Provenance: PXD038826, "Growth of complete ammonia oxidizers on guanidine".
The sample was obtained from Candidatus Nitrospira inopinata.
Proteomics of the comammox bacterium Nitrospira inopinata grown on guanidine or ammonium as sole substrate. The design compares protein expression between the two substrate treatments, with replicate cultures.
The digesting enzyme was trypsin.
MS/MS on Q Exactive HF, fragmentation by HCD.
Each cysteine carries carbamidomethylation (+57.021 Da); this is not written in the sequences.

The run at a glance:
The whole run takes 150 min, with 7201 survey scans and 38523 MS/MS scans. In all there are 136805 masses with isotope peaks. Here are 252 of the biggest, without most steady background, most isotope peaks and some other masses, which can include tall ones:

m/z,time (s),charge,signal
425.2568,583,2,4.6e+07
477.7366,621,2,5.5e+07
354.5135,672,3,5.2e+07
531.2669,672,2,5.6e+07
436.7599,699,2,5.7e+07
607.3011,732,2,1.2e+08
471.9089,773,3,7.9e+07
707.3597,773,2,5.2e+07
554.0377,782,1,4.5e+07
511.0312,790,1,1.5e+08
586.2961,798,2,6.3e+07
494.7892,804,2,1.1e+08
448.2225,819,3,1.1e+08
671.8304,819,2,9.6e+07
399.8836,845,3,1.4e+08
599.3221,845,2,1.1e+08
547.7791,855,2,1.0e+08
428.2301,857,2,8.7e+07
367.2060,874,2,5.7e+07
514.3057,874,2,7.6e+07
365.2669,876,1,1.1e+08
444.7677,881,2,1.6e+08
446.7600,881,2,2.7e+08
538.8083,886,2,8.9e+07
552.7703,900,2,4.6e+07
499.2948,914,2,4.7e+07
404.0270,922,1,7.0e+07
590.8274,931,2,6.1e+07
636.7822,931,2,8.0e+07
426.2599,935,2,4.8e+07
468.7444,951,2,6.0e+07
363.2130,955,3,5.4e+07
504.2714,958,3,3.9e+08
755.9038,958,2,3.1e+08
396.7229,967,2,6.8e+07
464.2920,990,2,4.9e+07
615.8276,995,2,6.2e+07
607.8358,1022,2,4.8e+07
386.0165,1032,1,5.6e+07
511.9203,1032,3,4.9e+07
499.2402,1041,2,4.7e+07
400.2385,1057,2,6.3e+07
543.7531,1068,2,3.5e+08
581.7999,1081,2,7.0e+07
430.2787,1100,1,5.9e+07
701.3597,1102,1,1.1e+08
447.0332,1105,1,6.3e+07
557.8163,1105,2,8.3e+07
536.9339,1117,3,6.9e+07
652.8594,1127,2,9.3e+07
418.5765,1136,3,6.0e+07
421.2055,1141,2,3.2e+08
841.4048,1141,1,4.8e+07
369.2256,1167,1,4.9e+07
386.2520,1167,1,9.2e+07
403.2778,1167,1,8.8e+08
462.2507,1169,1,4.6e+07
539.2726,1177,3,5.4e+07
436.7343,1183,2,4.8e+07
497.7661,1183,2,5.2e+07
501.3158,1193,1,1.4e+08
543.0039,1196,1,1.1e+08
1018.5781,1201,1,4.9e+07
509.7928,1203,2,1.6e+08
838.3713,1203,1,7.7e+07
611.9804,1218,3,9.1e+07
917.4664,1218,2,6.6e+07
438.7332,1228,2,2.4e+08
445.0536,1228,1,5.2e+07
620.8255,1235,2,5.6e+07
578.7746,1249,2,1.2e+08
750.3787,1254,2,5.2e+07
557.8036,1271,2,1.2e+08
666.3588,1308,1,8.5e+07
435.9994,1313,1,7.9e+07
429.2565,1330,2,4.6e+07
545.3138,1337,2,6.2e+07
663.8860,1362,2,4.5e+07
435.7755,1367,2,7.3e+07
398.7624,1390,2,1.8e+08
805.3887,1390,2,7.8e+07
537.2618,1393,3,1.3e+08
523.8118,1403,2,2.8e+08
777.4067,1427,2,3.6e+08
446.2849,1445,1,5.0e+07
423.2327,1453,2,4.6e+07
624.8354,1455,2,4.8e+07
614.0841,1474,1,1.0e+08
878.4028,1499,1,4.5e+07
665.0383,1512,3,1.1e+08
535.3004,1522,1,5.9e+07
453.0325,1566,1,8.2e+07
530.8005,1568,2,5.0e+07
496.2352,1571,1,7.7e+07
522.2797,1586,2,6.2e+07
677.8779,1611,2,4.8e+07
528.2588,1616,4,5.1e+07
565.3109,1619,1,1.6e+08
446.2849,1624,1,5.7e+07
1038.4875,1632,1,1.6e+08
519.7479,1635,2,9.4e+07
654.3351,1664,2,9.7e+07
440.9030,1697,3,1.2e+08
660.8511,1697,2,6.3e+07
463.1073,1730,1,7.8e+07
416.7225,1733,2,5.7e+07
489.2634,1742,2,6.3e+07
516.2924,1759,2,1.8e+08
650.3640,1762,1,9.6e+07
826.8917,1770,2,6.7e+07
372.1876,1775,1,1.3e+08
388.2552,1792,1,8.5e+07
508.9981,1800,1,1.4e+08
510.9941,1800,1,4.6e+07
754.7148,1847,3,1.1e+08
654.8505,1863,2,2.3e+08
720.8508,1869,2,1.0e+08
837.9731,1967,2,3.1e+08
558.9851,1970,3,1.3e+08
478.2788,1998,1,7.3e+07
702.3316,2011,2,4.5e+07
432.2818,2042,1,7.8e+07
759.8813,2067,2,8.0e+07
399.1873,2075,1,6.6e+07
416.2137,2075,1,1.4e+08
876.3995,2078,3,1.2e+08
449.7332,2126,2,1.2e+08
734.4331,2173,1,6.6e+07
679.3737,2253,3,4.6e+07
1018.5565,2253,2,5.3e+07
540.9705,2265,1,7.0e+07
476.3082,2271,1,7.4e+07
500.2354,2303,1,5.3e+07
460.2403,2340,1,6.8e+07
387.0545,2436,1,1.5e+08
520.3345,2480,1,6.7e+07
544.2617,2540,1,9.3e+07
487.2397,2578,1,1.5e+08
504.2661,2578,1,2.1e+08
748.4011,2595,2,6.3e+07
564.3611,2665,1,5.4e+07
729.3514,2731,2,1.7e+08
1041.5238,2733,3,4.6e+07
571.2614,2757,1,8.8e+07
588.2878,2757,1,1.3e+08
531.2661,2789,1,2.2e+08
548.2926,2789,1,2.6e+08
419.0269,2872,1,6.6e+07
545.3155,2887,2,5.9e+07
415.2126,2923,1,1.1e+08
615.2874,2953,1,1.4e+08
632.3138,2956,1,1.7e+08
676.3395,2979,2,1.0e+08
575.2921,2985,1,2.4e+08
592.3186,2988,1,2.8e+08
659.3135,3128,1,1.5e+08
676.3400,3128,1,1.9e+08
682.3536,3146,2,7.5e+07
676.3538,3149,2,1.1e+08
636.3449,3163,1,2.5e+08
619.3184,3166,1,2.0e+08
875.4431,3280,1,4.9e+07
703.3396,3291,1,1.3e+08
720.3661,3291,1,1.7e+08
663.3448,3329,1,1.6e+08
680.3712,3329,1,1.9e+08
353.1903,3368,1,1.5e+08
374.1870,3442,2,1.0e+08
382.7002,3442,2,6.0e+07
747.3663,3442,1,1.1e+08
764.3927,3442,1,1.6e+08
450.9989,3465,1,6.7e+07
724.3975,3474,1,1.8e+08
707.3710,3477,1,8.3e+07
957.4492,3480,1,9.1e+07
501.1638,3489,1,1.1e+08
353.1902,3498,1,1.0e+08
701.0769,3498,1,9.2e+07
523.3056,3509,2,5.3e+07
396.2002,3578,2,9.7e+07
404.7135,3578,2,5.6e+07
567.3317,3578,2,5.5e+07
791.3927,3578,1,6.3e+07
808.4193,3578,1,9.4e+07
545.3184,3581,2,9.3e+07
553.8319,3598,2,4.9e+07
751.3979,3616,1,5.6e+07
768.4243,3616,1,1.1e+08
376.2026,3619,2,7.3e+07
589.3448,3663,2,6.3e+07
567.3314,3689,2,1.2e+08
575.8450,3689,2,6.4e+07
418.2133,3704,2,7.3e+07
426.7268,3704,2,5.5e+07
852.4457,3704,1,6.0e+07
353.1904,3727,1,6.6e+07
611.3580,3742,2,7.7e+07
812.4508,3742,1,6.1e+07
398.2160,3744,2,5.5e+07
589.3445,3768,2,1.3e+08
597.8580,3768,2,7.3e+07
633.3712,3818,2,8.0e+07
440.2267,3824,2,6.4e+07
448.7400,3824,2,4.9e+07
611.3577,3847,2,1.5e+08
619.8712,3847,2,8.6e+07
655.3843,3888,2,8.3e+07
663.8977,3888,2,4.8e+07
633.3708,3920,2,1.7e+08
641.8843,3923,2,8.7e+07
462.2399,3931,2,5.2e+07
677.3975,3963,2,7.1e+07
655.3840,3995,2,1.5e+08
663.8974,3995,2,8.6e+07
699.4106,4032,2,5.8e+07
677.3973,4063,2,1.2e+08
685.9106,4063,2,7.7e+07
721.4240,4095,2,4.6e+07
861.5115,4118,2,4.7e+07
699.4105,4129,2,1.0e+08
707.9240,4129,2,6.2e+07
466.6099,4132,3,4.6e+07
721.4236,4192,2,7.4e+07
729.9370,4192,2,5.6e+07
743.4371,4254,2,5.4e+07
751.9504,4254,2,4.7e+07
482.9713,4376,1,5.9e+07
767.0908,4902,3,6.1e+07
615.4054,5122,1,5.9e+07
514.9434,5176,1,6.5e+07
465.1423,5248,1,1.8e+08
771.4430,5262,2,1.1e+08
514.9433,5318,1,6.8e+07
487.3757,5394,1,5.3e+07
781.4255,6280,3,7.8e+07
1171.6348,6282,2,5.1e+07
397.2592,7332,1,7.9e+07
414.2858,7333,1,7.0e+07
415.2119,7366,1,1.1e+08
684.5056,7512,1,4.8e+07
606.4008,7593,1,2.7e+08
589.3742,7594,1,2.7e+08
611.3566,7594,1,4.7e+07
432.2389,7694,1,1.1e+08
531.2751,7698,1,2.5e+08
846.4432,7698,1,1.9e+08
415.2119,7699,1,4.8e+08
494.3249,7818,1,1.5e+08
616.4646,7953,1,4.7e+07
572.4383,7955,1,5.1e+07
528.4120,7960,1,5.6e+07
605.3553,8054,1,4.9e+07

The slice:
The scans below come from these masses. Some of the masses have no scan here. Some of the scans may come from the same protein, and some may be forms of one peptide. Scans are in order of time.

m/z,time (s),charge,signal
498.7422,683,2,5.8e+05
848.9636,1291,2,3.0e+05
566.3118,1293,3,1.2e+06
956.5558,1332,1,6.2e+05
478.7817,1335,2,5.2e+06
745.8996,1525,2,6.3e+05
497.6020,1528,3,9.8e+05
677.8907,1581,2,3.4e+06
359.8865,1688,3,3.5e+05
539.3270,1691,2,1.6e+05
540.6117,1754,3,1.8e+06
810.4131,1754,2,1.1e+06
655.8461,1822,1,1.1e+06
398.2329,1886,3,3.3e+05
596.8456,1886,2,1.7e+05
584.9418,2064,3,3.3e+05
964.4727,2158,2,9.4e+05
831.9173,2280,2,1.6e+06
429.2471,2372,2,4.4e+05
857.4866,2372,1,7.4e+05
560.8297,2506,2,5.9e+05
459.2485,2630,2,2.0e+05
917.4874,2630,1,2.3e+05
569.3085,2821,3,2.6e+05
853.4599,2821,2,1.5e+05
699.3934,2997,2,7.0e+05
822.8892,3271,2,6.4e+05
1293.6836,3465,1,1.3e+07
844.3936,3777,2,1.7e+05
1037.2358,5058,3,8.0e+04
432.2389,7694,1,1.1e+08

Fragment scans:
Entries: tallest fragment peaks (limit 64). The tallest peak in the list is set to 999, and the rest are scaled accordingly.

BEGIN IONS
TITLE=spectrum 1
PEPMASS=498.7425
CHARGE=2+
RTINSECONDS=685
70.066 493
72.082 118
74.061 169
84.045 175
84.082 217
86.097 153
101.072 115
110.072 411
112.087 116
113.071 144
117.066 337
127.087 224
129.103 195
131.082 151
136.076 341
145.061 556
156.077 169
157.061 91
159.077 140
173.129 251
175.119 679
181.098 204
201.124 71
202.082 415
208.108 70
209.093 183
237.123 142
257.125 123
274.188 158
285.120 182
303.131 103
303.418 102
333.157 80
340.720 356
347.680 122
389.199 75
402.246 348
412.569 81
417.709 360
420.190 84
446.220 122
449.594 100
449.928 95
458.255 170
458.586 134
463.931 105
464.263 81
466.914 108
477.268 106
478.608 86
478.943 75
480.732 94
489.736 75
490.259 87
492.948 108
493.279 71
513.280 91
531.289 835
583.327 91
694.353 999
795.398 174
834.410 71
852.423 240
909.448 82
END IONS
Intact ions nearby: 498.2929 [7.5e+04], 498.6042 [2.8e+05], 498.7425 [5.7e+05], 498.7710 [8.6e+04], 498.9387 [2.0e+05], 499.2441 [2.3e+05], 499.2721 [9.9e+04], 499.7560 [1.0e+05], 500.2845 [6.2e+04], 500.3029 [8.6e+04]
Ions assigned: 175.119 = y1 +R, 274.188 = y2 +V, 402.246 = y3 +Q, 531.289 = y4 +E, 694.353 = y5 +Y, 347.680 = y5(2+), 795.398 = y6 +T, 852.423 = y7 +G, 909.448 = y8 +G, 145.061 = b2 +SG, 202.082 = b3 +G, 303.131 = b4 +T, 513.280 = y4-H2O, 389.199 = y6-H2O(2+), 834.410 = y7-H2O, 417.709 = y7-H2O(2+), 446.220 = y8-H2O(2+), 285.120 = b4-H2O, 117.066 = a2, 489.736 = parent-H2O(2+), 131.082 = internal GT-CO, 159.077 = internal GT, 72.082 = immonium V, 74.061 = immonium T, 84.045 = immonium E-H2O, 101.072 = immonium Q, 112.087 = immonium R-NH3, 136.076 = immonium Y
Top candidate: SGGTYEQVR
Confidence in the match: confident, 99%
Source protein: Chaperone protein ClpB (clpB, A0A0S4KRL9, Candidatus Nitrospira)

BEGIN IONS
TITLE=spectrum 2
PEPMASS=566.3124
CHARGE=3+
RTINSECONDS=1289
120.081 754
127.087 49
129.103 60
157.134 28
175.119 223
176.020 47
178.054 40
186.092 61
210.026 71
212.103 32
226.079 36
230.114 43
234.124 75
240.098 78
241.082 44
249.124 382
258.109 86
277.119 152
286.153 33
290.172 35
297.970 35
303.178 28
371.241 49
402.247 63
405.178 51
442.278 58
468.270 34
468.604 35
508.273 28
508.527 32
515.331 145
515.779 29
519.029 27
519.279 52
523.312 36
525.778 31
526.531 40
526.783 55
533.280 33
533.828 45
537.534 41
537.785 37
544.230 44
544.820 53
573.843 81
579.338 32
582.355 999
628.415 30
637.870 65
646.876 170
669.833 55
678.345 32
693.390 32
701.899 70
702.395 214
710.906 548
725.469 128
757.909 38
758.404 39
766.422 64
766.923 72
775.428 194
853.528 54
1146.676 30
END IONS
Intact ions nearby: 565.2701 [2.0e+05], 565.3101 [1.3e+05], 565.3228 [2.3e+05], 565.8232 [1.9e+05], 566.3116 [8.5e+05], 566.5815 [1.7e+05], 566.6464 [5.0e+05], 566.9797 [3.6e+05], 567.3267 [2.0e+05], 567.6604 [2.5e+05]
Ions assigned: 175.119 = y1 +R, 303.178 = y2 +Q, 402.247 = y3 +V, 515.331 = y4 +I, 628.415 = y5 +I, 725.469 = y6 +P, 853.528 = y7 +Q, 533.828 = y9(2+) +GR, 582.355 = y10(2+) +P, 646.876 = y11(2+) +E, 710.906 = y12(2+) +Q, 775.428 = y13(2+) +E, 277.119 = b2 +FE, 405.178 = b3 +Q, 286.153 = y2-NH3, 1146.676 = y10-NH3, 573.843 = y10-NH3(2+), 637.870 = y11-H2O(2+), 701.899 = y12-H2O(2+), 702.395 = y12-NH3(2+), 766.422 = y13-H2O(2+), 249.124 = a2, 230.114 = internal EQ-CO, 240.098 = internal EQ-H2O, 258.109 = internal EQ, 120.081 = immonium F, 766.923 = y13-H2O(2+) iso1
Top candidate: FEQEPGRQPIIVQR
Confidence in the match: confident, 99%
Source protein: Uncharacterized ATPase, AAA family (NITINOP_1616, A0A0S4KS65, Candidatus Nitrospira)

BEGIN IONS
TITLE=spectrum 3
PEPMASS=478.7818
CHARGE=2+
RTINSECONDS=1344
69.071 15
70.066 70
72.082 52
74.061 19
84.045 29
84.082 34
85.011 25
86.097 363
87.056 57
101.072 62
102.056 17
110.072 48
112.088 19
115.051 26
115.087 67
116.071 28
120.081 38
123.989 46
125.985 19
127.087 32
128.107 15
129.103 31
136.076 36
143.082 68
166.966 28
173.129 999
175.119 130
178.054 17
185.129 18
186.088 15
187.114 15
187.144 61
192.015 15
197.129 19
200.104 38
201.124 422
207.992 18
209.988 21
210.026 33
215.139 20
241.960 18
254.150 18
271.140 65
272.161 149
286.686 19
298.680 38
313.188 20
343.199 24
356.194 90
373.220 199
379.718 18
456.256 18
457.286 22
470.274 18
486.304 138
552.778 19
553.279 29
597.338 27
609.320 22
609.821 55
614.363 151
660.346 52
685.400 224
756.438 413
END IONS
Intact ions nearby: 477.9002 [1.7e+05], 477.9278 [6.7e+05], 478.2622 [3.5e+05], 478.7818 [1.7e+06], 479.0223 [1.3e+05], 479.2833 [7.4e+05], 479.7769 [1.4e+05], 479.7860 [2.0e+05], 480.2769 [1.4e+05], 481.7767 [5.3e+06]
Ions assigned: 175.119 = y1 +R, 373.220 = y3 +PT, 486.304 = y4 +L, 614.363 = y5 +Q, 685.400 = y6 +A, 756.438 = y7 +A, 201.124 = b2 +SL, 272.161 = b3 +A, 343.199 = b4 +A, 356.194 = y3-NH3, 597.338 = y5-NH3, 298.680 = y5-H2O(2+), 254.150 = b3-H2O, 173.129 = a2, 115.087 = internal AA-CO, 143.082 = internal AA, 185.129 = internal LA, 200.104 = internal AQ, 271.140 = internal AAQ, 313.188 = internal AQL, 70.066 = immonium P, 74.061 = immonium T, 84.045 = immonium Q-NH3, 86.097 = immonium L/I, 101.072 = immonium Q, 112.088 = immonium R-NH3
Top candidate: SLAAQLPTR
Confidence in the match: confident, 99%
Source protein: Uncharacterized protein (NITINOP_2215, A0A0S4KRW4, Candidatus Nitrospira)

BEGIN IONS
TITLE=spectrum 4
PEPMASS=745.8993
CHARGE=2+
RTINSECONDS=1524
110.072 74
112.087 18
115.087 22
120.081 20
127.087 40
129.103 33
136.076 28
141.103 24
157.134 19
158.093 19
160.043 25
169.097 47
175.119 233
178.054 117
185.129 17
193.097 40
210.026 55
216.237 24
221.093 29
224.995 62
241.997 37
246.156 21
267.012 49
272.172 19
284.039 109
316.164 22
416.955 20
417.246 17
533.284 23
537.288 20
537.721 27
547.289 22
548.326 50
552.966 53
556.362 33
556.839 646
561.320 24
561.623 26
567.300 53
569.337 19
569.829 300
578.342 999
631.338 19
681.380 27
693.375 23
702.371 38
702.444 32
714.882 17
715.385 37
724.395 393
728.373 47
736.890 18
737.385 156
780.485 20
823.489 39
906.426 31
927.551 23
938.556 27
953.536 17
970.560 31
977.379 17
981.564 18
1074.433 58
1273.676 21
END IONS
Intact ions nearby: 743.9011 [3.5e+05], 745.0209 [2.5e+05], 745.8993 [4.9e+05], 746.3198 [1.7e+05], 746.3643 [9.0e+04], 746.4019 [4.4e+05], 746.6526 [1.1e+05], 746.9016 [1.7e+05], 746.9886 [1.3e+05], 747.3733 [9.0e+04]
Ions assigned: nothing assigned
Top candidate: no reliable match

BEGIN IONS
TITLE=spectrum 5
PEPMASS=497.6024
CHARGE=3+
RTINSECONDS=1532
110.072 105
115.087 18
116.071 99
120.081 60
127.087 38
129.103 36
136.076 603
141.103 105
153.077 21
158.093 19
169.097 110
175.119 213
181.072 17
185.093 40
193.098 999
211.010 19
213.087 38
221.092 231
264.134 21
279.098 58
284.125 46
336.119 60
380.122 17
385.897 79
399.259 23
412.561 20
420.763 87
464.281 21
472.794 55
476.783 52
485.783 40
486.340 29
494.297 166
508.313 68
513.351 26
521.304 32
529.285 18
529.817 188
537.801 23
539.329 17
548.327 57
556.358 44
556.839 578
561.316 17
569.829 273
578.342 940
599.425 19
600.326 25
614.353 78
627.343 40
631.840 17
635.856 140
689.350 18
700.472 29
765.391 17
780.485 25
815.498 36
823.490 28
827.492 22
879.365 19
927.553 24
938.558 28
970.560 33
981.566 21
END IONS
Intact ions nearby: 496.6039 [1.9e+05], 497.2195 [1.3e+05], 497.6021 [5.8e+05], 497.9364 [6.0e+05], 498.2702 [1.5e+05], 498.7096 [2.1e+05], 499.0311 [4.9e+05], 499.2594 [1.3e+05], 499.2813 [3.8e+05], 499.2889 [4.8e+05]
Ions assigned: 175.119 = y1 +R, 556.358 = y4 +PLK[Carbamyl], 420.763 = y7(2+) +GAR, 494.297 = y8(2+) +F, 529.817 = y9(2+) +A, 578.342 = y10(2+) +P, 385.897 = y10(3+), 635.856 = y11(2+) +D, 221.092 = b2 +GY, 336.119 = b3 +D, 158.093 = y1-NH3, 539.329 = y4-NH3, 823.490 = y7-NH3, 970.560 = y8-NH3, 485.783 = y8-NH3(2+), 521.304 = y9-NH3(2+), 569.829 = y10-NH3(2+), 627.343 = y11-NH3(2+), 193.098 = a2, 141.103 = internal PA-CO, 169.097 = internal PA, 185.093 = internal DP-CO, 213.087 = internal DP, 279.098 = internal YD, 284.125 = internal DPA, 600.326 = internal PAFGAR, 120.081 = immonium F, 136.076 = immonium Y
Top candidate: GYDPAFGARPLK[Carbamyl]R
Confidence in the match: probable, 85%
Source protein: Chaperone protein ClpB (clpB, A0A0S4KRL9, Candidatus Nitrospira)

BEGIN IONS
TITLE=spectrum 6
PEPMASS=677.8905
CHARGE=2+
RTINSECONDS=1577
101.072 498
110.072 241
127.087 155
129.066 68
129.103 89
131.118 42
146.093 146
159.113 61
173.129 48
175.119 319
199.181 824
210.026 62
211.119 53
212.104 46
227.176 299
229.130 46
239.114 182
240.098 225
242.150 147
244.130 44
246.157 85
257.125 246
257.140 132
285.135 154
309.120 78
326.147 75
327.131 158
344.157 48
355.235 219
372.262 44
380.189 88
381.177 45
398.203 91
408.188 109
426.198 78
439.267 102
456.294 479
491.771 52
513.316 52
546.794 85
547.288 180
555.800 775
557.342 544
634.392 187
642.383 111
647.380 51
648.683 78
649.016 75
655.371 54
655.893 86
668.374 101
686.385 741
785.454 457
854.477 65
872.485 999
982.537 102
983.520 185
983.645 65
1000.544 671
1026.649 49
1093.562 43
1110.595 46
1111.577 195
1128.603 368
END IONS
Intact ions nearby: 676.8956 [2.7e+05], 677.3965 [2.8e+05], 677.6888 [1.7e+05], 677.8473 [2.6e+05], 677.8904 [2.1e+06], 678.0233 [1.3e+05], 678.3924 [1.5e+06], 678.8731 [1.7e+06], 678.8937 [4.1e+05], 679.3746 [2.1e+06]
Ions assigned: 175.119 = y1 +R, 246.157 = y2 +A, 456.294 = y4 +PI, 557.342 = y5 +T, 686.385 = y6 +E, 785.454 = y7 +V, 872.485 = y8 +S, 1000.544 = y9 +Q, 1128.603 = y10 +Q, 227.176 = b2 +LI, 355.235 = b3 +Q, 229.130 = y2-NH3, 439.267 = y4-NH3, 668.374 = y6-H2O, 854.477 = y8-H2O, 982.537 = y9-H2O, 983.520 = y9-NH3, 491.771 = y9-H2O(2+), 1110.595 = y10-H2O, 1111.577 = y10-NH3, 555.800 = y10-H2O(2+), 199.181 = a2, 242.150 = internal IQ, 257.125 = internal QQ, 326.147 = internal QQS-H2O, 344.157 = internal QQS, 101.072 = immonium Q
Top candidate: LIQQSVETPIAR
Confidence in the match: confident, 99%
Source protein: Chaperone protein ClpB (clpB, A0A0S4KRL9, Candidatus Nitrospira)

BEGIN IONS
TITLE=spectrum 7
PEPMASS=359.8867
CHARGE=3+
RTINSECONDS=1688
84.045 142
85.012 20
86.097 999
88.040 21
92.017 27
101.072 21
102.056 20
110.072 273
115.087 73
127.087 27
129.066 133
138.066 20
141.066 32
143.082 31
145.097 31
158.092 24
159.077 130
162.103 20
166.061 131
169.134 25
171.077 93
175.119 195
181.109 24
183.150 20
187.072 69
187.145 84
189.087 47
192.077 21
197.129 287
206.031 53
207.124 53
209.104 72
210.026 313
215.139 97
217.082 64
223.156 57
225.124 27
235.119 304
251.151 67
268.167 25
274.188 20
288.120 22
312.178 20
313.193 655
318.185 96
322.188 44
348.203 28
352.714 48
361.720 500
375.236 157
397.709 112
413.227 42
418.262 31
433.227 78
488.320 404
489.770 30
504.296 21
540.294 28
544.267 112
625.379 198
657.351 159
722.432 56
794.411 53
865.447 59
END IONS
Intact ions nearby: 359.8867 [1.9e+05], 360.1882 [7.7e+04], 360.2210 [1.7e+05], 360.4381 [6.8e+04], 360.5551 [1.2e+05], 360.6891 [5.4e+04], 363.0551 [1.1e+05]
Ions assigned: 175.119 = y1 +R, 274.188 = y2 +V, 375.236 = y3 +T, 488.320 = y4 +L, 625.379 = y5 +H, 313.193 = y5(2+), 722.432 = y6 +P, 361.720 = y6(2+), 418.262 = y7(2+) +I, 158.092 = y1-NH3, 352.714 = y6-H2O(2+), 225.124 = b2-H2O, 102.056 = a1, 215.139 = a2, 207.124 = internal PH-CO, 223.156 = internal HL-CO, 235.119 = internal PH, 251.151 = internal HL, 348.203 = internal IPH, 84.045 = immonium E-H2O, 86.097 = immonium L/I, 110.072 = immonium H
Top candidate: EIIPHLTVR
Confidence in the match: confident, 99%
Source protein: Urea ABC transporter, ATP-binding protein UrtE (urtE, A0A0S4KYH7, Candidatus Nitrospira)

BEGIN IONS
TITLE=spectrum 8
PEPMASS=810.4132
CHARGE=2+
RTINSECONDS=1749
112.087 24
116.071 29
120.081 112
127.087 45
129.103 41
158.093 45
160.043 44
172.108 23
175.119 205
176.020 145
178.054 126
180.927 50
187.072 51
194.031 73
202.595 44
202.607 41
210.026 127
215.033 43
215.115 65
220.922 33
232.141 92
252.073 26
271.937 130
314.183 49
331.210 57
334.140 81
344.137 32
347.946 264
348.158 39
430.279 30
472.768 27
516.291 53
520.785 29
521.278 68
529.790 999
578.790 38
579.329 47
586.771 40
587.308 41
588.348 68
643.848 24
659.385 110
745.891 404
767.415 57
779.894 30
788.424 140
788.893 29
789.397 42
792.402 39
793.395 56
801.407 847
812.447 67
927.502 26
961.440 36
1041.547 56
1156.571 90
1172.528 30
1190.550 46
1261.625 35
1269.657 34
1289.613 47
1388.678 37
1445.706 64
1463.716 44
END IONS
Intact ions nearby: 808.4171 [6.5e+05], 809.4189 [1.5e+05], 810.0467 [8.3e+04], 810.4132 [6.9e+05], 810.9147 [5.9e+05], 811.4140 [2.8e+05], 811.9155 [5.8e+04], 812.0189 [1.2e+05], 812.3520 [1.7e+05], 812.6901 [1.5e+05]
Ions assigned: 175.119 = y1 +R, 232.141 = y2 +G, 331.210 = y3 +V, 430.279 = y4 +V, 588.348 = y6 +GT, 659.385 = y7 +A, 788.424 = y8 +E, 472.768 = y9(2+) +R, 529.790 = y10(2+) +N, 587.308 = y11(2+) +D, 643.848 = y12(2+) +L, 745.891 = y14(2+) +GF, 187.072 = b2 +EG, 334.140 = b3 +F, 961.440 = b8, 1190.550 = b11 +AGT, 1289.613 = b12 +V, 1388.678 = b13 +V, 1445.706 = b14 +G, 158.093 = y1-NH3, 215.115 = y2-NH3, 314.183 = y3-NH3, 927.502 = y9-NH3, 1041.547 = y10-NH3, 520.785 = y10-H2O(2+), 521.278 = y10-NH3(2+), 1156.571 = y11-NH3, 578.790 = y11-NH3(2+), 1269.657 = y12-NH3, 1172.528 = b11-H2O, 586.771 = b11-H2O(2+), 1261.625 = a12, 801.407 = parent-H2O(2+), 112.087 = immonium R-NH3, 120.081 = immonium F
Top candidate: EGFLDNREAGTVVGR
Confidence in the match: confident, 99%
Source protein: Uncharacterized protein (NITINOP_2215, A0A0S4KRW4, Candidatus Nitrospira)

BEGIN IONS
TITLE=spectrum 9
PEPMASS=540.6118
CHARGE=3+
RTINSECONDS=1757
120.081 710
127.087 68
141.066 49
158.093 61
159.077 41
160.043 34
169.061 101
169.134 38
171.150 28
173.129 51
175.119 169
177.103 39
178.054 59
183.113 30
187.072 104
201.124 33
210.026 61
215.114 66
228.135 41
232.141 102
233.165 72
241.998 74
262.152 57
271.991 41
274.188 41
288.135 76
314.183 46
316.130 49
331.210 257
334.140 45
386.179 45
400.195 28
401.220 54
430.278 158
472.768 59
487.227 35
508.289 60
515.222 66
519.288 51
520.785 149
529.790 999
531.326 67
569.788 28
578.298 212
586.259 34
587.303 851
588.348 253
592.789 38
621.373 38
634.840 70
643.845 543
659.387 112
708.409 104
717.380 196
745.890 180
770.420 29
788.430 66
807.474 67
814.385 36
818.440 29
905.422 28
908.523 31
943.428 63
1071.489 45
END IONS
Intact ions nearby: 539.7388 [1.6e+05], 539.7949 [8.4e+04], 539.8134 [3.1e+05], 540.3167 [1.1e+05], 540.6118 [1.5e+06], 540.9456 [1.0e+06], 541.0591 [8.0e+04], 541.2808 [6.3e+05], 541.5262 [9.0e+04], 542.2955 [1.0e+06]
Same neutral mass as scan 8, at another charge and at about the same time. Recurring here: that scan's y6, y7, y8, y9(2+), y10(2+), y11(2+), y12(2+) and y14(2+).
Ions assigned: 175.119 = y1 +R, 232.141 = y2 +G, 331.210 = y3 +V, 430.278 = y4 +V, 531.326 = y5 +T, 588.348 = y6 +G, 659.387 = y7 +A, 788.430 = y8 +E, 472.768 = y9(2+) +R, 529.790 = y10(2+) +N, 587.303 = y11(2+) +D, 643.845 = y12(2+) +L, 717.380 = y13(2+) +F, 745.890 = y14(2+) +G, 187.072 = b2 +EG, 334.140 = b3 +F, 158.093 = y1-NH3, 215.114 = y2-NH3, 314.183 = y3-NH3, 770.420 = y8-H2O, 520.785 = y10-H2O(2+), 578.298 = y11-H2O(2+), 634.840 = y12-H2O(2+), 169.061 = b2-H2O, 316.130 = b3-H2O, 814.385 = b7-H2O, 943.428 = b8-H2O, 1071.489 = b10-H2O, 159.077 = a2, 173.129 = internal TV-CO, 183.113 = internal TV-H2O, 201.124 = internal TV, 386.179 = internal DNR, 400.195 = internal NRE, 515.222 = internal DNRE, 120.081 = immonium F
Top candidate: EGFLDNREAGTVVGR
Confidence in the match: confident, 99%
Source protein: Uncharacterized protein (NITINOP_2215, A0A0S4KRW4, Candidatus Nitrospira)

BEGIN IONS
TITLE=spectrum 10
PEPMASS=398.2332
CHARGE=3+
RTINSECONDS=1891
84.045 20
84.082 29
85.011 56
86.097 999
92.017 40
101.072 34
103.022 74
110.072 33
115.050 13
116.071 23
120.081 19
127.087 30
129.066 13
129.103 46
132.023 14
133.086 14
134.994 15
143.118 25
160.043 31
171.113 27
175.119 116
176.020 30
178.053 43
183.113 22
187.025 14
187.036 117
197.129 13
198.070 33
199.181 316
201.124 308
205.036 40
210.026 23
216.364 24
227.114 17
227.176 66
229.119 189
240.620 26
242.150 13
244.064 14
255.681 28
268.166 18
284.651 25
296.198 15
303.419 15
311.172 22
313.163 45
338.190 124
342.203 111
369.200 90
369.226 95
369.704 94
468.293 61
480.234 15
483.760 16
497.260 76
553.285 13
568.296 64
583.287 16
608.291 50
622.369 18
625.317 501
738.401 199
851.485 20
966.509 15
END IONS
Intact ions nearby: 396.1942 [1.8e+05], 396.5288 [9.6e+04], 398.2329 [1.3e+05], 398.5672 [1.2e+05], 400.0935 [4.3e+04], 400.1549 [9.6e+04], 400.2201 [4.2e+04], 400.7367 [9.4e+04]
Ions assigned: 175.119 = y1 +R, 369.200 = y3 +GH, 497.260 = y4 +Q, 568.296 = y5 +A, 284.651 = y5(2+), 625.317 = y6 +G, 313.163 = y6(2+), 738.401 = y7 +L, 369.704 = y7(2+), 851.485 = y8 +L, 966.509 = y9 +D, 483.760 = y9(2+), 227.176 = b2 +LL, 342.203 = b3 +D, 480.234 = y4-NH3, 240.620 = y4-NH3(2+), 608.291 = y6-NH3, 199.181 = a2, 129.066 = internal GA, 143.118 = internal LG-CO, 171.113 = internal LG, 201.124 = internal LD-CO, 229.119 = internal LD, 242.150 = internal LGA, 84.045 = immonium Q-NH3, 86.097 = immonium L/I, 101.072 = immonium Q, 110.072 = immonium H
Top candidate: LLDLLGAQGHR
Confidence in the match: confident, 99%
Source protein: Sulfhydrogenase, subunit beta (hydB, A0A0S4KM91, Candidatus Nitrospira)

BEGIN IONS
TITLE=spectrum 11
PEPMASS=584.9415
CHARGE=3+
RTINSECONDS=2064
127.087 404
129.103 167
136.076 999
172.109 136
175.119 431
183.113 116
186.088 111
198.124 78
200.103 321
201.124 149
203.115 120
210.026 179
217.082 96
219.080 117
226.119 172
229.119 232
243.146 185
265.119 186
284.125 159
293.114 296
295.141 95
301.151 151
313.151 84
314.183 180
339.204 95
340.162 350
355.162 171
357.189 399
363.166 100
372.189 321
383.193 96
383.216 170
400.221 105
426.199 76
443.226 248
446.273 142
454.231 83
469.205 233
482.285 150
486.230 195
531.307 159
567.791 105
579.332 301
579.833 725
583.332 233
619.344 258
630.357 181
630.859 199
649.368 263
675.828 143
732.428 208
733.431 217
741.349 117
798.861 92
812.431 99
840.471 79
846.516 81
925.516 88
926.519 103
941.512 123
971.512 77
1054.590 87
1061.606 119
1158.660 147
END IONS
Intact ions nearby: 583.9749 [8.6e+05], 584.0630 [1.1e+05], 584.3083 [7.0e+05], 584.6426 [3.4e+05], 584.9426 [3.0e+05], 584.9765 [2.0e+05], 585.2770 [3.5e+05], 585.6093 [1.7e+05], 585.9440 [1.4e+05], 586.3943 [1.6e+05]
Ions assigned: nothing assigned
Top candidate: no confident match

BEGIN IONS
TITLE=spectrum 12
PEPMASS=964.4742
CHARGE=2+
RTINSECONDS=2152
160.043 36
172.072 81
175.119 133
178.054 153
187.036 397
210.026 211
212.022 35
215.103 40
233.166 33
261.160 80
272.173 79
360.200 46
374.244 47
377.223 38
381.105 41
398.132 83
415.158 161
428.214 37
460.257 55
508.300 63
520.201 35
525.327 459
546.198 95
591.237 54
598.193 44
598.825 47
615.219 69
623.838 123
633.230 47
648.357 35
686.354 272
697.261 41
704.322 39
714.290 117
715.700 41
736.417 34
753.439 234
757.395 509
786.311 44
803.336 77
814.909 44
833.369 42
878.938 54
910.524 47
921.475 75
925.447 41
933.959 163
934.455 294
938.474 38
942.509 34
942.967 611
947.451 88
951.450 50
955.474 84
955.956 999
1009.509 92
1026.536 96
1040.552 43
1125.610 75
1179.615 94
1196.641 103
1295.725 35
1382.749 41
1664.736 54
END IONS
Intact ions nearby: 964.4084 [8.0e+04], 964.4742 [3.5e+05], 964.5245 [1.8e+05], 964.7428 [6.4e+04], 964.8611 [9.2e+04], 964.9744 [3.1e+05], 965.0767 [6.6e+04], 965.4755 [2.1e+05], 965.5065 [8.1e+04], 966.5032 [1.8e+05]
Ions assigned: 175.119 = y1 +R, 272.173 = y2 +P, 525.327 = y4 +PR, 753.439 = y6 +VE, 1026.536 = y9 +ASD, 1125.610 = y10 +V, 1196.641 = y11 +A, 598.825 = y11(2+), 648.357 = y12(2+) +V, 1382.749 = y13 +S, 757.395 = y14(2+) +M, 814.909 = y15(2+) +D, 878.938 = y16(2+) +Q, 172.072 = b1 +[Carbamyl]-Q, 415.158 = b3 +QD, 546.198 = b4 +M, 633.230 = b5 +S, 803.336 = b7 +VA, 508.300 = y4-NH3, 736.417 = y6-NH3, 938.474 = y8-NH3, 1009.509 = y9-NH3, 1179.615 = y11-NH3, 398.132 = b3-NH3, 615.219 = b5-H2O, 714.290 = b6-H2O, 786.311 = b7-NH3, 955.474 = parent-H2O(2+), 955.956 = parent-NH3(2+), 215.103 = internal DV
Top candidate: [Carbamyl]-QQDMSVAVASDVEPRPR
Confidence in the match: probable, 90%
Source protein: Lipoprotein (NITINOP_0116, A0A0S4KRY2, Candidatus Nitrospira)

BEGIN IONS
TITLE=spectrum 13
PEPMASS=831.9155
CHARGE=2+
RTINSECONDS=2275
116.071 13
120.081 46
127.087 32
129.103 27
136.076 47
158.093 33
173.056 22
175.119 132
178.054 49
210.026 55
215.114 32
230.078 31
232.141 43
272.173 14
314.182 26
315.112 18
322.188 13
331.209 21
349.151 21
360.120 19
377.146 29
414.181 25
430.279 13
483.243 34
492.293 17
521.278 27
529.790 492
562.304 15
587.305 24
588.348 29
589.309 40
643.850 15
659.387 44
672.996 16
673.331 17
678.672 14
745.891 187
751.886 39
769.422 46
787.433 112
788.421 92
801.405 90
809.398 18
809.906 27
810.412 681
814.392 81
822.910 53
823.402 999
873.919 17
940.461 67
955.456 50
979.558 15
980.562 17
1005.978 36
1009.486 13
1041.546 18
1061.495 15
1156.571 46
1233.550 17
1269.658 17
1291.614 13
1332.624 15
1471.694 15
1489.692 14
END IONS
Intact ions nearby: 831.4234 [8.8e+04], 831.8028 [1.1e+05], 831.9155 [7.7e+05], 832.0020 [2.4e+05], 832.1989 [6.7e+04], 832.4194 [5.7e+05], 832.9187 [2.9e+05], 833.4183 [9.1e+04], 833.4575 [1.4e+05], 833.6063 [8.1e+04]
Compared with scan 9, the neutral mass is about 43.00 Da heavier. Shared peaks include that scan's y4, y6, y7, y8, y10(2+), y11(2+), y12(2+) and y14(2+). Shifted by that mass: scan 9's b2 to 230.078, b3 to 377.146.
Ions assigned: 175.119 = y1 +R, 232.141 = y2 +G, 331.209 = y3 +V, 430.279 = y4 +V, 588.348 = y6 +GT, 659.387 = y7 +A, 788.421 = y8 +E, 529.790 = y10(2+) +NR, 587.305 = y11(2+) +D, 643.850 = y12(2+) +L, 745.891 = y14(2+) +GF, 173.056 = b1 +[Carbamyl]-E, 230.078 = b2 +G, 377.146 = b3 +F, 1233.550 = b11, 1332.624 = b12 +V, 158.093 = y1-NH3, 215.114 = y2-NH3, 314.182 = y3-NH3, 1041.546 = y10-NH3, 521.278 = y10-NH3(2+), 1156.571 = y11-NH3, 1269.658 = y12-NH3, 1471.694 = b14-NH3, 349.151 = a3, 822.910 = parent-H2O(2+), 823.402 = parent-NH3(2+), 120.081 = immonium F
Top candidate: [Carbamyl]-EGFLDNREAGTVVGR
Confidence in the match: probable, 90%
Source protein: Uncharacterized protein (NITINOP_2215, A0A0S4KRW4, Candidatus Nitrospira)

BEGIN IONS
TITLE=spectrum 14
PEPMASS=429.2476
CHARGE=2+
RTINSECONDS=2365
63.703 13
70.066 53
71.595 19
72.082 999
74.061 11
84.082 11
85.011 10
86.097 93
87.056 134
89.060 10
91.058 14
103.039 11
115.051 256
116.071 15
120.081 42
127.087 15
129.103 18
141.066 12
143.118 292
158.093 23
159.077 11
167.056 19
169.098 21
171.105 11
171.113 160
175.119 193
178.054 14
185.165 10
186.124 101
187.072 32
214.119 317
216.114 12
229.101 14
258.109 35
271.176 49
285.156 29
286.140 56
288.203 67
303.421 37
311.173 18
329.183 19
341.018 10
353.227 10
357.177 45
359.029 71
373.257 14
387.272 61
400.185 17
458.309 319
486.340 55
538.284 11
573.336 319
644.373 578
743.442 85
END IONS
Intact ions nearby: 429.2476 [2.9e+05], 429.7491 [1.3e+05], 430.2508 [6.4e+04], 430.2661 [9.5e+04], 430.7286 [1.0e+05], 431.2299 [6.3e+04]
Ions assigned: 175.119 = y1 +R, 288.203 = y2 +L, 387.272 = y3 +V, 458.309 = y4 +A, 573.336 = y5 +D, 644.373 = y6 +A, 743.442 = y7 +V, 115.051 = b1 +[Carbamyl]-A, 214.119 = b2 +V, 285.156 = b3 +A, 400.185 = b4 +D, 158.093 = y1-NH3, 271.176 = y2-NH3, 87.056 = a1, 186.124 = a2, 143.118 = internal VA-CO, 159.077 = internal AD-CO, 171.113 = internal VA, 187.072 = internal AD, 258.109 = internal ADA, 286.140 = internal VAD, 357.177 = internal VADA, 72.082 = immonium V, 86.097 = immonium L/I
Top candidate: [Carbamyl]-AVADAVLR
Confidence in the match: probable, 90%
Source protein: Chaperone protein ClpB (clpB, A0A0S4KRL9, Candidatus Nitrospira)

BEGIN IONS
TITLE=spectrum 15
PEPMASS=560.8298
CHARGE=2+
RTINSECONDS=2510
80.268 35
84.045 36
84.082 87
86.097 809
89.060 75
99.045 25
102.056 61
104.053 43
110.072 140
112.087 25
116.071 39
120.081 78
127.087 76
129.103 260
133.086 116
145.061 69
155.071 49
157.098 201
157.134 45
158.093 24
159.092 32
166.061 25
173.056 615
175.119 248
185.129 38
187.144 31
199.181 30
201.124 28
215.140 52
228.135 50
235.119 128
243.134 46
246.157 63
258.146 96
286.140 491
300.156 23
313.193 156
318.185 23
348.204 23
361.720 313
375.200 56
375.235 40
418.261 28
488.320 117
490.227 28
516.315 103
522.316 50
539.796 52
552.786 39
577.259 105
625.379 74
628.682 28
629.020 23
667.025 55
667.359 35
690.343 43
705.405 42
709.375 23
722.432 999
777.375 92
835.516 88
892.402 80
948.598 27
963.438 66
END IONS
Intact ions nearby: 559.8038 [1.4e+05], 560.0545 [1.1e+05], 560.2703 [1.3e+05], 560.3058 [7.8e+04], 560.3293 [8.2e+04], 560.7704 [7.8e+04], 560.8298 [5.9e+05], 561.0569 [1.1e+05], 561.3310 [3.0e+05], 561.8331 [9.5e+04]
Compared with scan 7, the neutral mass is about 43.01 Da heavier. Shared peaks include scan 7's y1, y3, y4, y5, y5(2+), y6, y6(2+) and y7(2+).
Ions assigned: 175.119 = y1 +R, 375.235 = y3 +TV, 488.320 = y4 +L, 625.379 = y5 +H, 313.193 = y5(2+), 722.432 = y6 +P, 361.720 = y6(2+), 835.516 = y7 +I, 418.261 = y7(2+), 948.598 = y8 +I, 173.056 = b1 +[Carbamyl]-E, 286.140 = b2 +I, 158.093 = y1-NH3, 705.405 = y6-NH3, 145.061 = a1, 258.146 = a2, 187.144 = internal LT-CO, 201.124 = internal TV, 215.140 = internal LT, 235.119 = internal PH, 348.204 = internal IPH, 84.045 = immonium E-H2O, 86.097 = immonium L/I, 102.056 = immonium E, 110.072 = immonium H, 112.087 = immonium R-NH3
Top candidate: [Carbamyl]-EIIPHLTVR
Confidence in the match: probable, 90%
Source protein: Urea ABC transporter, ATP-binding protein UrtE (urtE, A0A0S4KYH7, Candidatus Nitrospira)

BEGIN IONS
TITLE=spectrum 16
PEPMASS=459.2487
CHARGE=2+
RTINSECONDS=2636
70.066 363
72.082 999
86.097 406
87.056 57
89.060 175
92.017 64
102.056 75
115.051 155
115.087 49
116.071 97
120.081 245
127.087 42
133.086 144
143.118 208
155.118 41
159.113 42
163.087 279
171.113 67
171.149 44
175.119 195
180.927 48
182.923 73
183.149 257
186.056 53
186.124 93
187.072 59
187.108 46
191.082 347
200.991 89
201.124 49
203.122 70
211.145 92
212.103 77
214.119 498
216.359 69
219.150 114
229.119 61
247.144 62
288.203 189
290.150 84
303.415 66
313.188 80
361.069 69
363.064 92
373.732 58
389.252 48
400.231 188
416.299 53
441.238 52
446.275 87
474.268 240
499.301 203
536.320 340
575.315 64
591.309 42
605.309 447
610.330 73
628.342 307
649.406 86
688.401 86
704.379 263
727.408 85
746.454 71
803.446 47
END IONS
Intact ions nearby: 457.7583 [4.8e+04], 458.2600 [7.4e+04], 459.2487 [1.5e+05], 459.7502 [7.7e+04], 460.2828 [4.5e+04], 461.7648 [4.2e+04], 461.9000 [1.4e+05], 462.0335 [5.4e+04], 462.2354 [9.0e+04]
Ions assigned: 175.119 = y1 +R, 288.203 = y2 +L, 474.268 = y4 +GE, 605.309 = y5 +M, 704.379 = y6 +V, 803.446 = y7 +V, 115.051 = b1 +[Carbamyl]-A, 214.119 = b2 +V, 313.188 = b3 +V, 87.056 = a1, 186.124 = a2, 72.082 = immonium V, 86.097 = immonium L/I, 102.056 = immonium E
Top candidate: [Carbamyl]-AVVMGELR
Confidence in the match: probable, 90%
Source protein: Chaperone protein ClpB (clpB, A0A0S4KRL9, Candidatus Nitrospira)

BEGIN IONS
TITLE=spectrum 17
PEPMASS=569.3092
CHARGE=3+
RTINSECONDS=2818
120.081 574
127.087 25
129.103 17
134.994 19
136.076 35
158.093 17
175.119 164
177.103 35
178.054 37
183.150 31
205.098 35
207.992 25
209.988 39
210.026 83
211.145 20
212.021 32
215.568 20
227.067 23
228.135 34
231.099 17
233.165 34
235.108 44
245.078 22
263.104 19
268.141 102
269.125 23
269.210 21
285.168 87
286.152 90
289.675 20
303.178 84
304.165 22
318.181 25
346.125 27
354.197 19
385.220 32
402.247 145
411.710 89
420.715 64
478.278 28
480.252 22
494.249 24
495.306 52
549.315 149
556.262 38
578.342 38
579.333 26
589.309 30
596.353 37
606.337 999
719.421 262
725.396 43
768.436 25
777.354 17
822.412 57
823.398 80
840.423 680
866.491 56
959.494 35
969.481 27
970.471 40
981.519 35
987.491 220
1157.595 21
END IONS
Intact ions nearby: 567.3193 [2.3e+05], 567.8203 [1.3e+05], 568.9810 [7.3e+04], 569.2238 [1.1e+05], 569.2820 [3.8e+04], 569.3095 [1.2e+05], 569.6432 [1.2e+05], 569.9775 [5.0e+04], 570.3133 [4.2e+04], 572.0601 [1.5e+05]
Ions assigned: 175.119 = y1 +R, 303.178 = y2 +Q, 402.247 = y3 +V, 549.315 = y4 +F, 606.337 = y5 +G, 719.421 = y6 +L, 866.491 = y7 +F, 981.519 = y8 +D, 285.168 = b2 +QR, 495.306 = b4 +PL, 596.353 = b5 +T, 725.396 = b6 +E, 840.423 = b7 +D, 420.715 = b7(2+), 987.491 = b8 +F, 494.249 = b8(2+), 1157.595 = b10 +LG, 158.093 = y1-NH3, 286.152 = y2-NH3, 385.220 = y3-NH3, 589.309 = y5-NH3, 268.141 = b2-NH3, 478.278 = b4-NH3, 578.342 = b5-H2O, 289.675 = b5-H2O(2+), 354.197 = b6-H2O(2+), 822.412 = b7-H2O, 823.398 = b7-NH3, 411.710 = b7-H2O(2+), 969.481 = b8-H2O, 970.471 = b8-NH3, 959.494 = a8, 177.103 = internal GF-CO, 183.150 = internal PL-CO, 205.098 = internal GF, 211.145 = internal PL, 227.067 = internal ED-H2O, 228.135 = internal VQ, 231.099 = internal TE, 235.108 = internal DF-CO, 245.078 = internal ED, 263.104 = internal DF, 304.165 = internal GFV, 318.181 = internal FLG, 346.125 = internal TED, 556.262 = internal PLTED, 120.081 = immonium F
Top candidate: QRPLTEDFLGFVQR
Confidence in the match: confident, 99%
Source protein: Lipoprotein (NITINOP_0116, A0A0S4KRY2, Candidatus Nitrospira)

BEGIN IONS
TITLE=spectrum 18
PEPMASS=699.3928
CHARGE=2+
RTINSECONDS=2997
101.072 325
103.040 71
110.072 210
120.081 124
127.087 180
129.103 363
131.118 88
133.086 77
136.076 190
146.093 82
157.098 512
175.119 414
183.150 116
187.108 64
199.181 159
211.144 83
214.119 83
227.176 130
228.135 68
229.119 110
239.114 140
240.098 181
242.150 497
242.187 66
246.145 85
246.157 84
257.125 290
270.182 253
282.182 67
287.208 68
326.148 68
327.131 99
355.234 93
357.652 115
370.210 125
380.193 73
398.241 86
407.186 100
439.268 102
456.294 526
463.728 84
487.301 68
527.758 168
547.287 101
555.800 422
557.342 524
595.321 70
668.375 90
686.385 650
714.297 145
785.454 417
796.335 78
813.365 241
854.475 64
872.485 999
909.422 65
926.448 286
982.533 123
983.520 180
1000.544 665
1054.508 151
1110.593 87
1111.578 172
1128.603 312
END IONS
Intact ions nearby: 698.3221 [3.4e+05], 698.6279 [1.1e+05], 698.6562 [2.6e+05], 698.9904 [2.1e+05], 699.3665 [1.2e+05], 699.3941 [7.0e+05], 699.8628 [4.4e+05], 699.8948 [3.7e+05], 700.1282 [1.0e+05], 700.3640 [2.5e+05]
Relative to scan 6, the neutral mass is about 43.00 Da heavier. Recurring here: scan 6's y2, y4, y5, y6, y7, y8, y9 and y10. Moved by the same mass: that scan's b2 to 270.182, b3 to 398.241.
Ions assigned: 175.119 = y1 +R, 246.157 = y2 +A, 456.294 = y4 +PI, 557.342 = y5 +T, 686.385 = y6 +E, 785.454 = y7 +V, 872.485 = y8 +S, 1000.544 = y9 +Q, 1128.603 = y10 +Q, 157.098 = b1 +[Carbamyl]-L, 270.182 = b2 +I, 398.241 = b3 +Q, 439.268 = y4-NH3, 668.375 = y6-H2O, 854.475 = y8-H2O, 982.533 = y9-H2O, 983.520 = y9-NH3, 1110.593 = y10-H2O, 1111.578 = y10-NH3, 555.800 = y10-H2O(2+), 595.321 = b5-H2O, 129.103 = a1, 242.187 = a2, 183.150 = internal PI-CO, 187.108 = internal SV, 211.144 = internal PI, 229.119 = internal VE, 242.150 = internal IQ, 257.125 = internal QQ, 282.182 = internal PIA, 370.210 = internal IQQ, 101.072 = immonium Q
Top candidate: [Carbamyl]-LIQQSVETPIAR
Confidence in the match: probable, 85%
Source protein: Chaperone protein ClpB (clpB, A0A0S4KRL9, Candidatus Nitrospira)

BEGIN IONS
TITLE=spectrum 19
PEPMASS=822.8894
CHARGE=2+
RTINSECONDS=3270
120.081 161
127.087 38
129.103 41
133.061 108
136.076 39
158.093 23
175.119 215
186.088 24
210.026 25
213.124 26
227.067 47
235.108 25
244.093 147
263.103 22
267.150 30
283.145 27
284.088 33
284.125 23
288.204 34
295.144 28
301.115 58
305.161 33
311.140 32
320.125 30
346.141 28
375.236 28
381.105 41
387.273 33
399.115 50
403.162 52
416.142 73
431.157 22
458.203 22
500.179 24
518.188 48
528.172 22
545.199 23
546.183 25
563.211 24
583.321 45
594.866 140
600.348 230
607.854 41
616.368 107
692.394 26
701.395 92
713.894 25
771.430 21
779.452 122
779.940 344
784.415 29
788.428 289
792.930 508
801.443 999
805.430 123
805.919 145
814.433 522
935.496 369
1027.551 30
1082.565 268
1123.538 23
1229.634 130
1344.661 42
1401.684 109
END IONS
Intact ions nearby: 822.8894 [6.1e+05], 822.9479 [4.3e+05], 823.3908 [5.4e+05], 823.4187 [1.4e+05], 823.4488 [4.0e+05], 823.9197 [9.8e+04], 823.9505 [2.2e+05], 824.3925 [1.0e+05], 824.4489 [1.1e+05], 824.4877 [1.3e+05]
Ions assigned: 175.119 = y1 +R, 288.204 = y2 +L, 375.236 = y3 +S, 600.348 = y5 +PQ, 701.395 = y6 +T, 788.428 = y7 +S, 935.496 = y8 +F, 1082.565 = y9 +F, 1229.634 = y10 +F, 1344.661 = y11 +D, 1401.684 = y12 +G, 244.093 = b2 +DQ, 301.115 = b3 +G, 416.142 = b4 +D, 563.211 = b5 +F, 158.093 = y1-NH3, 583.321 = y5-NH3, 227.067 = b2-NH3, 284.088 = b3-NH3, 399.115 = b4-NH3, 545.199 = b5-H2O, 546.183 = b5-NH3, 320.125 = internal GDF, 120.081 = immonium F
Top candidate: DQGDFFFSTPQSLR
Confidence in the match: confident, 99%
Source protein: Lipoprotein (NITINOP_0116, A0A0S4KRY2, Candidatus Nitrospira)

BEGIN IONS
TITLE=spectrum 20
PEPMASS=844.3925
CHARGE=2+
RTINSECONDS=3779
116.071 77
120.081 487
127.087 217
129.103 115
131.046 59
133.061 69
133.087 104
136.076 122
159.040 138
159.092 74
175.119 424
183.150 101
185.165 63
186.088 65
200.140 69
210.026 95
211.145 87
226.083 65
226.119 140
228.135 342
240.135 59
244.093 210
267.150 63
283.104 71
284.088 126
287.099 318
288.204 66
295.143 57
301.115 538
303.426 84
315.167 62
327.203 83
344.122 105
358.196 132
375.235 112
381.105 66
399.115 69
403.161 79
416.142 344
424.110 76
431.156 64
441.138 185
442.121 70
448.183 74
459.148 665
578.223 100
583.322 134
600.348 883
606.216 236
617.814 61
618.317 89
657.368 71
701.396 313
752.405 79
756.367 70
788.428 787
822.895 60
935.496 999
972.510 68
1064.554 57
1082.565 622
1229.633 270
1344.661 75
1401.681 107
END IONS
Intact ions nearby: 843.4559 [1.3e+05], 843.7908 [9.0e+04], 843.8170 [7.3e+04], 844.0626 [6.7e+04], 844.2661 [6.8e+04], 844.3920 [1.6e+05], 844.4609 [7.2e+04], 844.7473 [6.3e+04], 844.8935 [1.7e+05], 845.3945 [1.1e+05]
Against scan 19, this peptide measures about 43.01 Da heavier. Shared peaks include that scan's y5, y6, y7, y8, y9, y10, y11 and y12. Moved by the same mass: that scan's b2 to 287.099, b3 to 344.122, b4 to 459.148, b5 to 606.216.
Ions assigned: 175.119 = y1 +R, 288.204 = y2 +L, 375.235 = y3 +S, 600.348 = y5 +PQ, 701.396 = y6 +T, 788.428 = y7 +S, 935.496 = y8 +F, 1082.565 = y9 +F, 1229.633 = y10 +F, 1344.661 = y11 +D, 1401.681 = y12 +G, 159.040 = b1 +[Carbamyl]-D, 287.099 = b2 +Q, 344.122 = b3 +G, 459.148 = b4 +D, 606.216 = b5 +F, 583.322 = y5-NH3, 1064.554 = y9-H2O, 756.367 = y13-H2O(2+), 441.138 = b4-H2O, 442.121 = b4-NH3, 131.046 = a1, 431.156 = a4, 578.223 = a5, 186.088 = internal QG, 226.119 = internal PQ, 267.150 = internal FF-CO, 295.143 = internal FF, 301.115 = internal QGD, 448.183 = internal QGDF, 120.081 = immonium F
Top candidate: [Carbamyl]-DQGDFFFSTPQSLR
Confidence in the match: probable, 90%
Source protein: Lipoprotein (NITINOP_0116, A0A0S4KRY2, Candidatus Nitrospira)

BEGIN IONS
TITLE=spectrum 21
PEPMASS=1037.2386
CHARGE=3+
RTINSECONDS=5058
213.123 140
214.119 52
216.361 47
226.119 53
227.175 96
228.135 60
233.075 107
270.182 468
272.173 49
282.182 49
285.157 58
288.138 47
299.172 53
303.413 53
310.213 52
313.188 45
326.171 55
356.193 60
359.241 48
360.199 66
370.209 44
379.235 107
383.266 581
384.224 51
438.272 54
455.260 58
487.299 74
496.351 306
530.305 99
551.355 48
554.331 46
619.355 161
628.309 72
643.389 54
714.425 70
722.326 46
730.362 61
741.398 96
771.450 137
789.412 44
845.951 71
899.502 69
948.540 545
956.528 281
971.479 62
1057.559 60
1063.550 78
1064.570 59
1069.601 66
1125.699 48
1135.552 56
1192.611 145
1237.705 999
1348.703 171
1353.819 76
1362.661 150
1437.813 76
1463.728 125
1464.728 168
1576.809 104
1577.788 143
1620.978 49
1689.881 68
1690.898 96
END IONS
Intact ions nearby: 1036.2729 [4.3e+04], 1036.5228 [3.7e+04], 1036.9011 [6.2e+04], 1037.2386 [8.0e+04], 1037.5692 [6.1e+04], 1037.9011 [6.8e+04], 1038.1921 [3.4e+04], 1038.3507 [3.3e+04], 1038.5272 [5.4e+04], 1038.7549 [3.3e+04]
Ions assigned: 360.199 = y3 +QGR, 530.305 = y5 +GI, 643.389 = y6 +L, 714.425 = y7 +A, 771.450 = y8 +G, 899.502 = y9 +Q, 956.528 = y10 +G, 1069.601 = y11 +I, 1237.705 = y13 +PA, 619.355 = y13(2+), 1437.813 = y15 +SL, 628.309 = b6, 741.398 = b7 +I, 971.479 = b9 +TE, 1362.661 = b12 +YLD, 282.182 = internal LPA, 299.172 = internal IGQ, 310.213 = internal PIV, 326.171 = internal LDP, 356.193 = internal IGQG, 370.209 = internal AIGQ
Top candidate: LAWAGEITEYLDPIVSLPAIGQGALGIQGR via the M+1 peak
Confidence in the match: probable, 90%
Source protein: Porphobilinogen deaminase (hemC, A0A0S4KW58, Candidatus Nitrospira)

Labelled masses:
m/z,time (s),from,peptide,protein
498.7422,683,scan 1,SGGTYEQVR,clpB
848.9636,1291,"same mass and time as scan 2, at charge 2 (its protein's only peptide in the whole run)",FEQEPGRQPIIVQR,"Uncharacterized ATPase, AAA family (A0A0S4KS65) (rests on one peptide)"
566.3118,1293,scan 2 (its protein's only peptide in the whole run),FEQEPGRQPIIVQR,"Uncharacterized ATPase, AAA family (A0A0S4KS65) (rests on one peptide)"
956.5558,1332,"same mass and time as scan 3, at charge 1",SLAAQLPTR,Uncharacterized protein (A0A0S4KRW4)
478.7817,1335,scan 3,SLAAQLPTR,Uncharacterized protein (A0A0S4KRW4)
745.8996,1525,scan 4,unlabelled,-
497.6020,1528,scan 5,GYDPAFGARPLK[Carbamyl]R,clpB
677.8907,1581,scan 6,LIQQSVETPIAR,clpB
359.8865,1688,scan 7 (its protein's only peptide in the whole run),EIIPHLTVR,urtE (rests on one peptide)
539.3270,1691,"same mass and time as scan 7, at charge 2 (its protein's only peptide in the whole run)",EIIPHLTVR,urtE (rests on one peptide)
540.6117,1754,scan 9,EGFLDNREAGTVVGR,Uncharacterized protein (A0A0S4KRW4)
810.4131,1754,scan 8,EGFLDNREAGTVVGR,Uncharacterized protein (A0A0S4KRW4)
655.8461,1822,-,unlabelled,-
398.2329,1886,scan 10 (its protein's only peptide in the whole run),LLDLLGAQGHR,hydB (rests on one peptide)
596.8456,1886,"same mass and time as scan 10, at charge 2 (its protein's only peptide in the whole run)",LLDLLGAQGHR,hydB (rests on one peptide)
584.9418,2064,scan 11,unlabelled,-
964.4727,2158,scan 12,[Carbamyl]-QQDMSVAVASDVEPRPR,Lipoprotein (A0A0S4KRY2)
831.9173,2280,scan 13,[Carbamyl]-EGFLDNREAGTVVGR,Uncharacterized protein (A0A0S4KRW4)
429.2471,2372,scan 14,[Carbamyl]-AVADAVLR,clpB
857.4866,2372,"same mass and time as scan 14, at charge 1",[Carbamyl]-AVADAVLR,clpB
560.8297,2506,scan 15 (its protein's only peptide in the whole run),[Carbamyl]-EIIPHLTVR,urtE (rests on one peptide)
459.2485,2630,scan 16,[Carbamyl]-AVVMGELR,clpB
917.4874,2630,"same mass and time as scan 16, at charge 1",[Carbamyl]-AVVMGELR,clpB
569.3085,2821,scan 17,QRPLTEDFLGFVQR,Lipoprotein (A0A0S4KRY2)
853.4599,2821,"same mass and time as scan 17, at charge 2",QRPLTEDFLGFVQR,Lipoprotein (A0A0S4KRY2)
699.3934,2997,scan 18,[Carbamyl]-LIQQSVETPIAR,clpB
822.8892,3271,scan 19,DQGDFFFSTPQSLR,Lipoprotein (A0A0S4KRY2)
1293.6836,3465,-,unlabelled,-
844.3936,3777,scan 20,[Carbamyl]-DQGDFFFSTPQSLR,Lipoprotein (A0A0S4KRY2)
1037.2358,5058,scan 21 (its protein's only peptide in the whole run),LAWAGEITEYLDPIVSLPAIGQGALGIQGR via the M+1 peak,hemC (rests on one peptide)
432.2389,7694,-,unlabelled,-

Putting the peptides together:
- Scans 1, 5, 6, 14, 16 and 18: 5 peptides of Chaperone protein ClpB (clpB, A0A0S4KRL9, Candidatus Nitrospira). These scans cover residues 581-588, 733-749 and 810-834 of its 874 residues.
- Scans 3, 8, 9 and 13: 2 peptides of Uncharacterized protein (NITINOP_2215, A0A0S4KRW4, Candidatus Nitrospira). These scans cover residues 13-27 and 138-146 of its 157 residues.
- Scans 12, 17, 19 and 20: 3 peptides of Lipoprotein (NITINOP_0116, A0A0S4KRY2, Candidatus Nitrospira). These scans cover residues 73-103 and 219-232 of its 256 residues.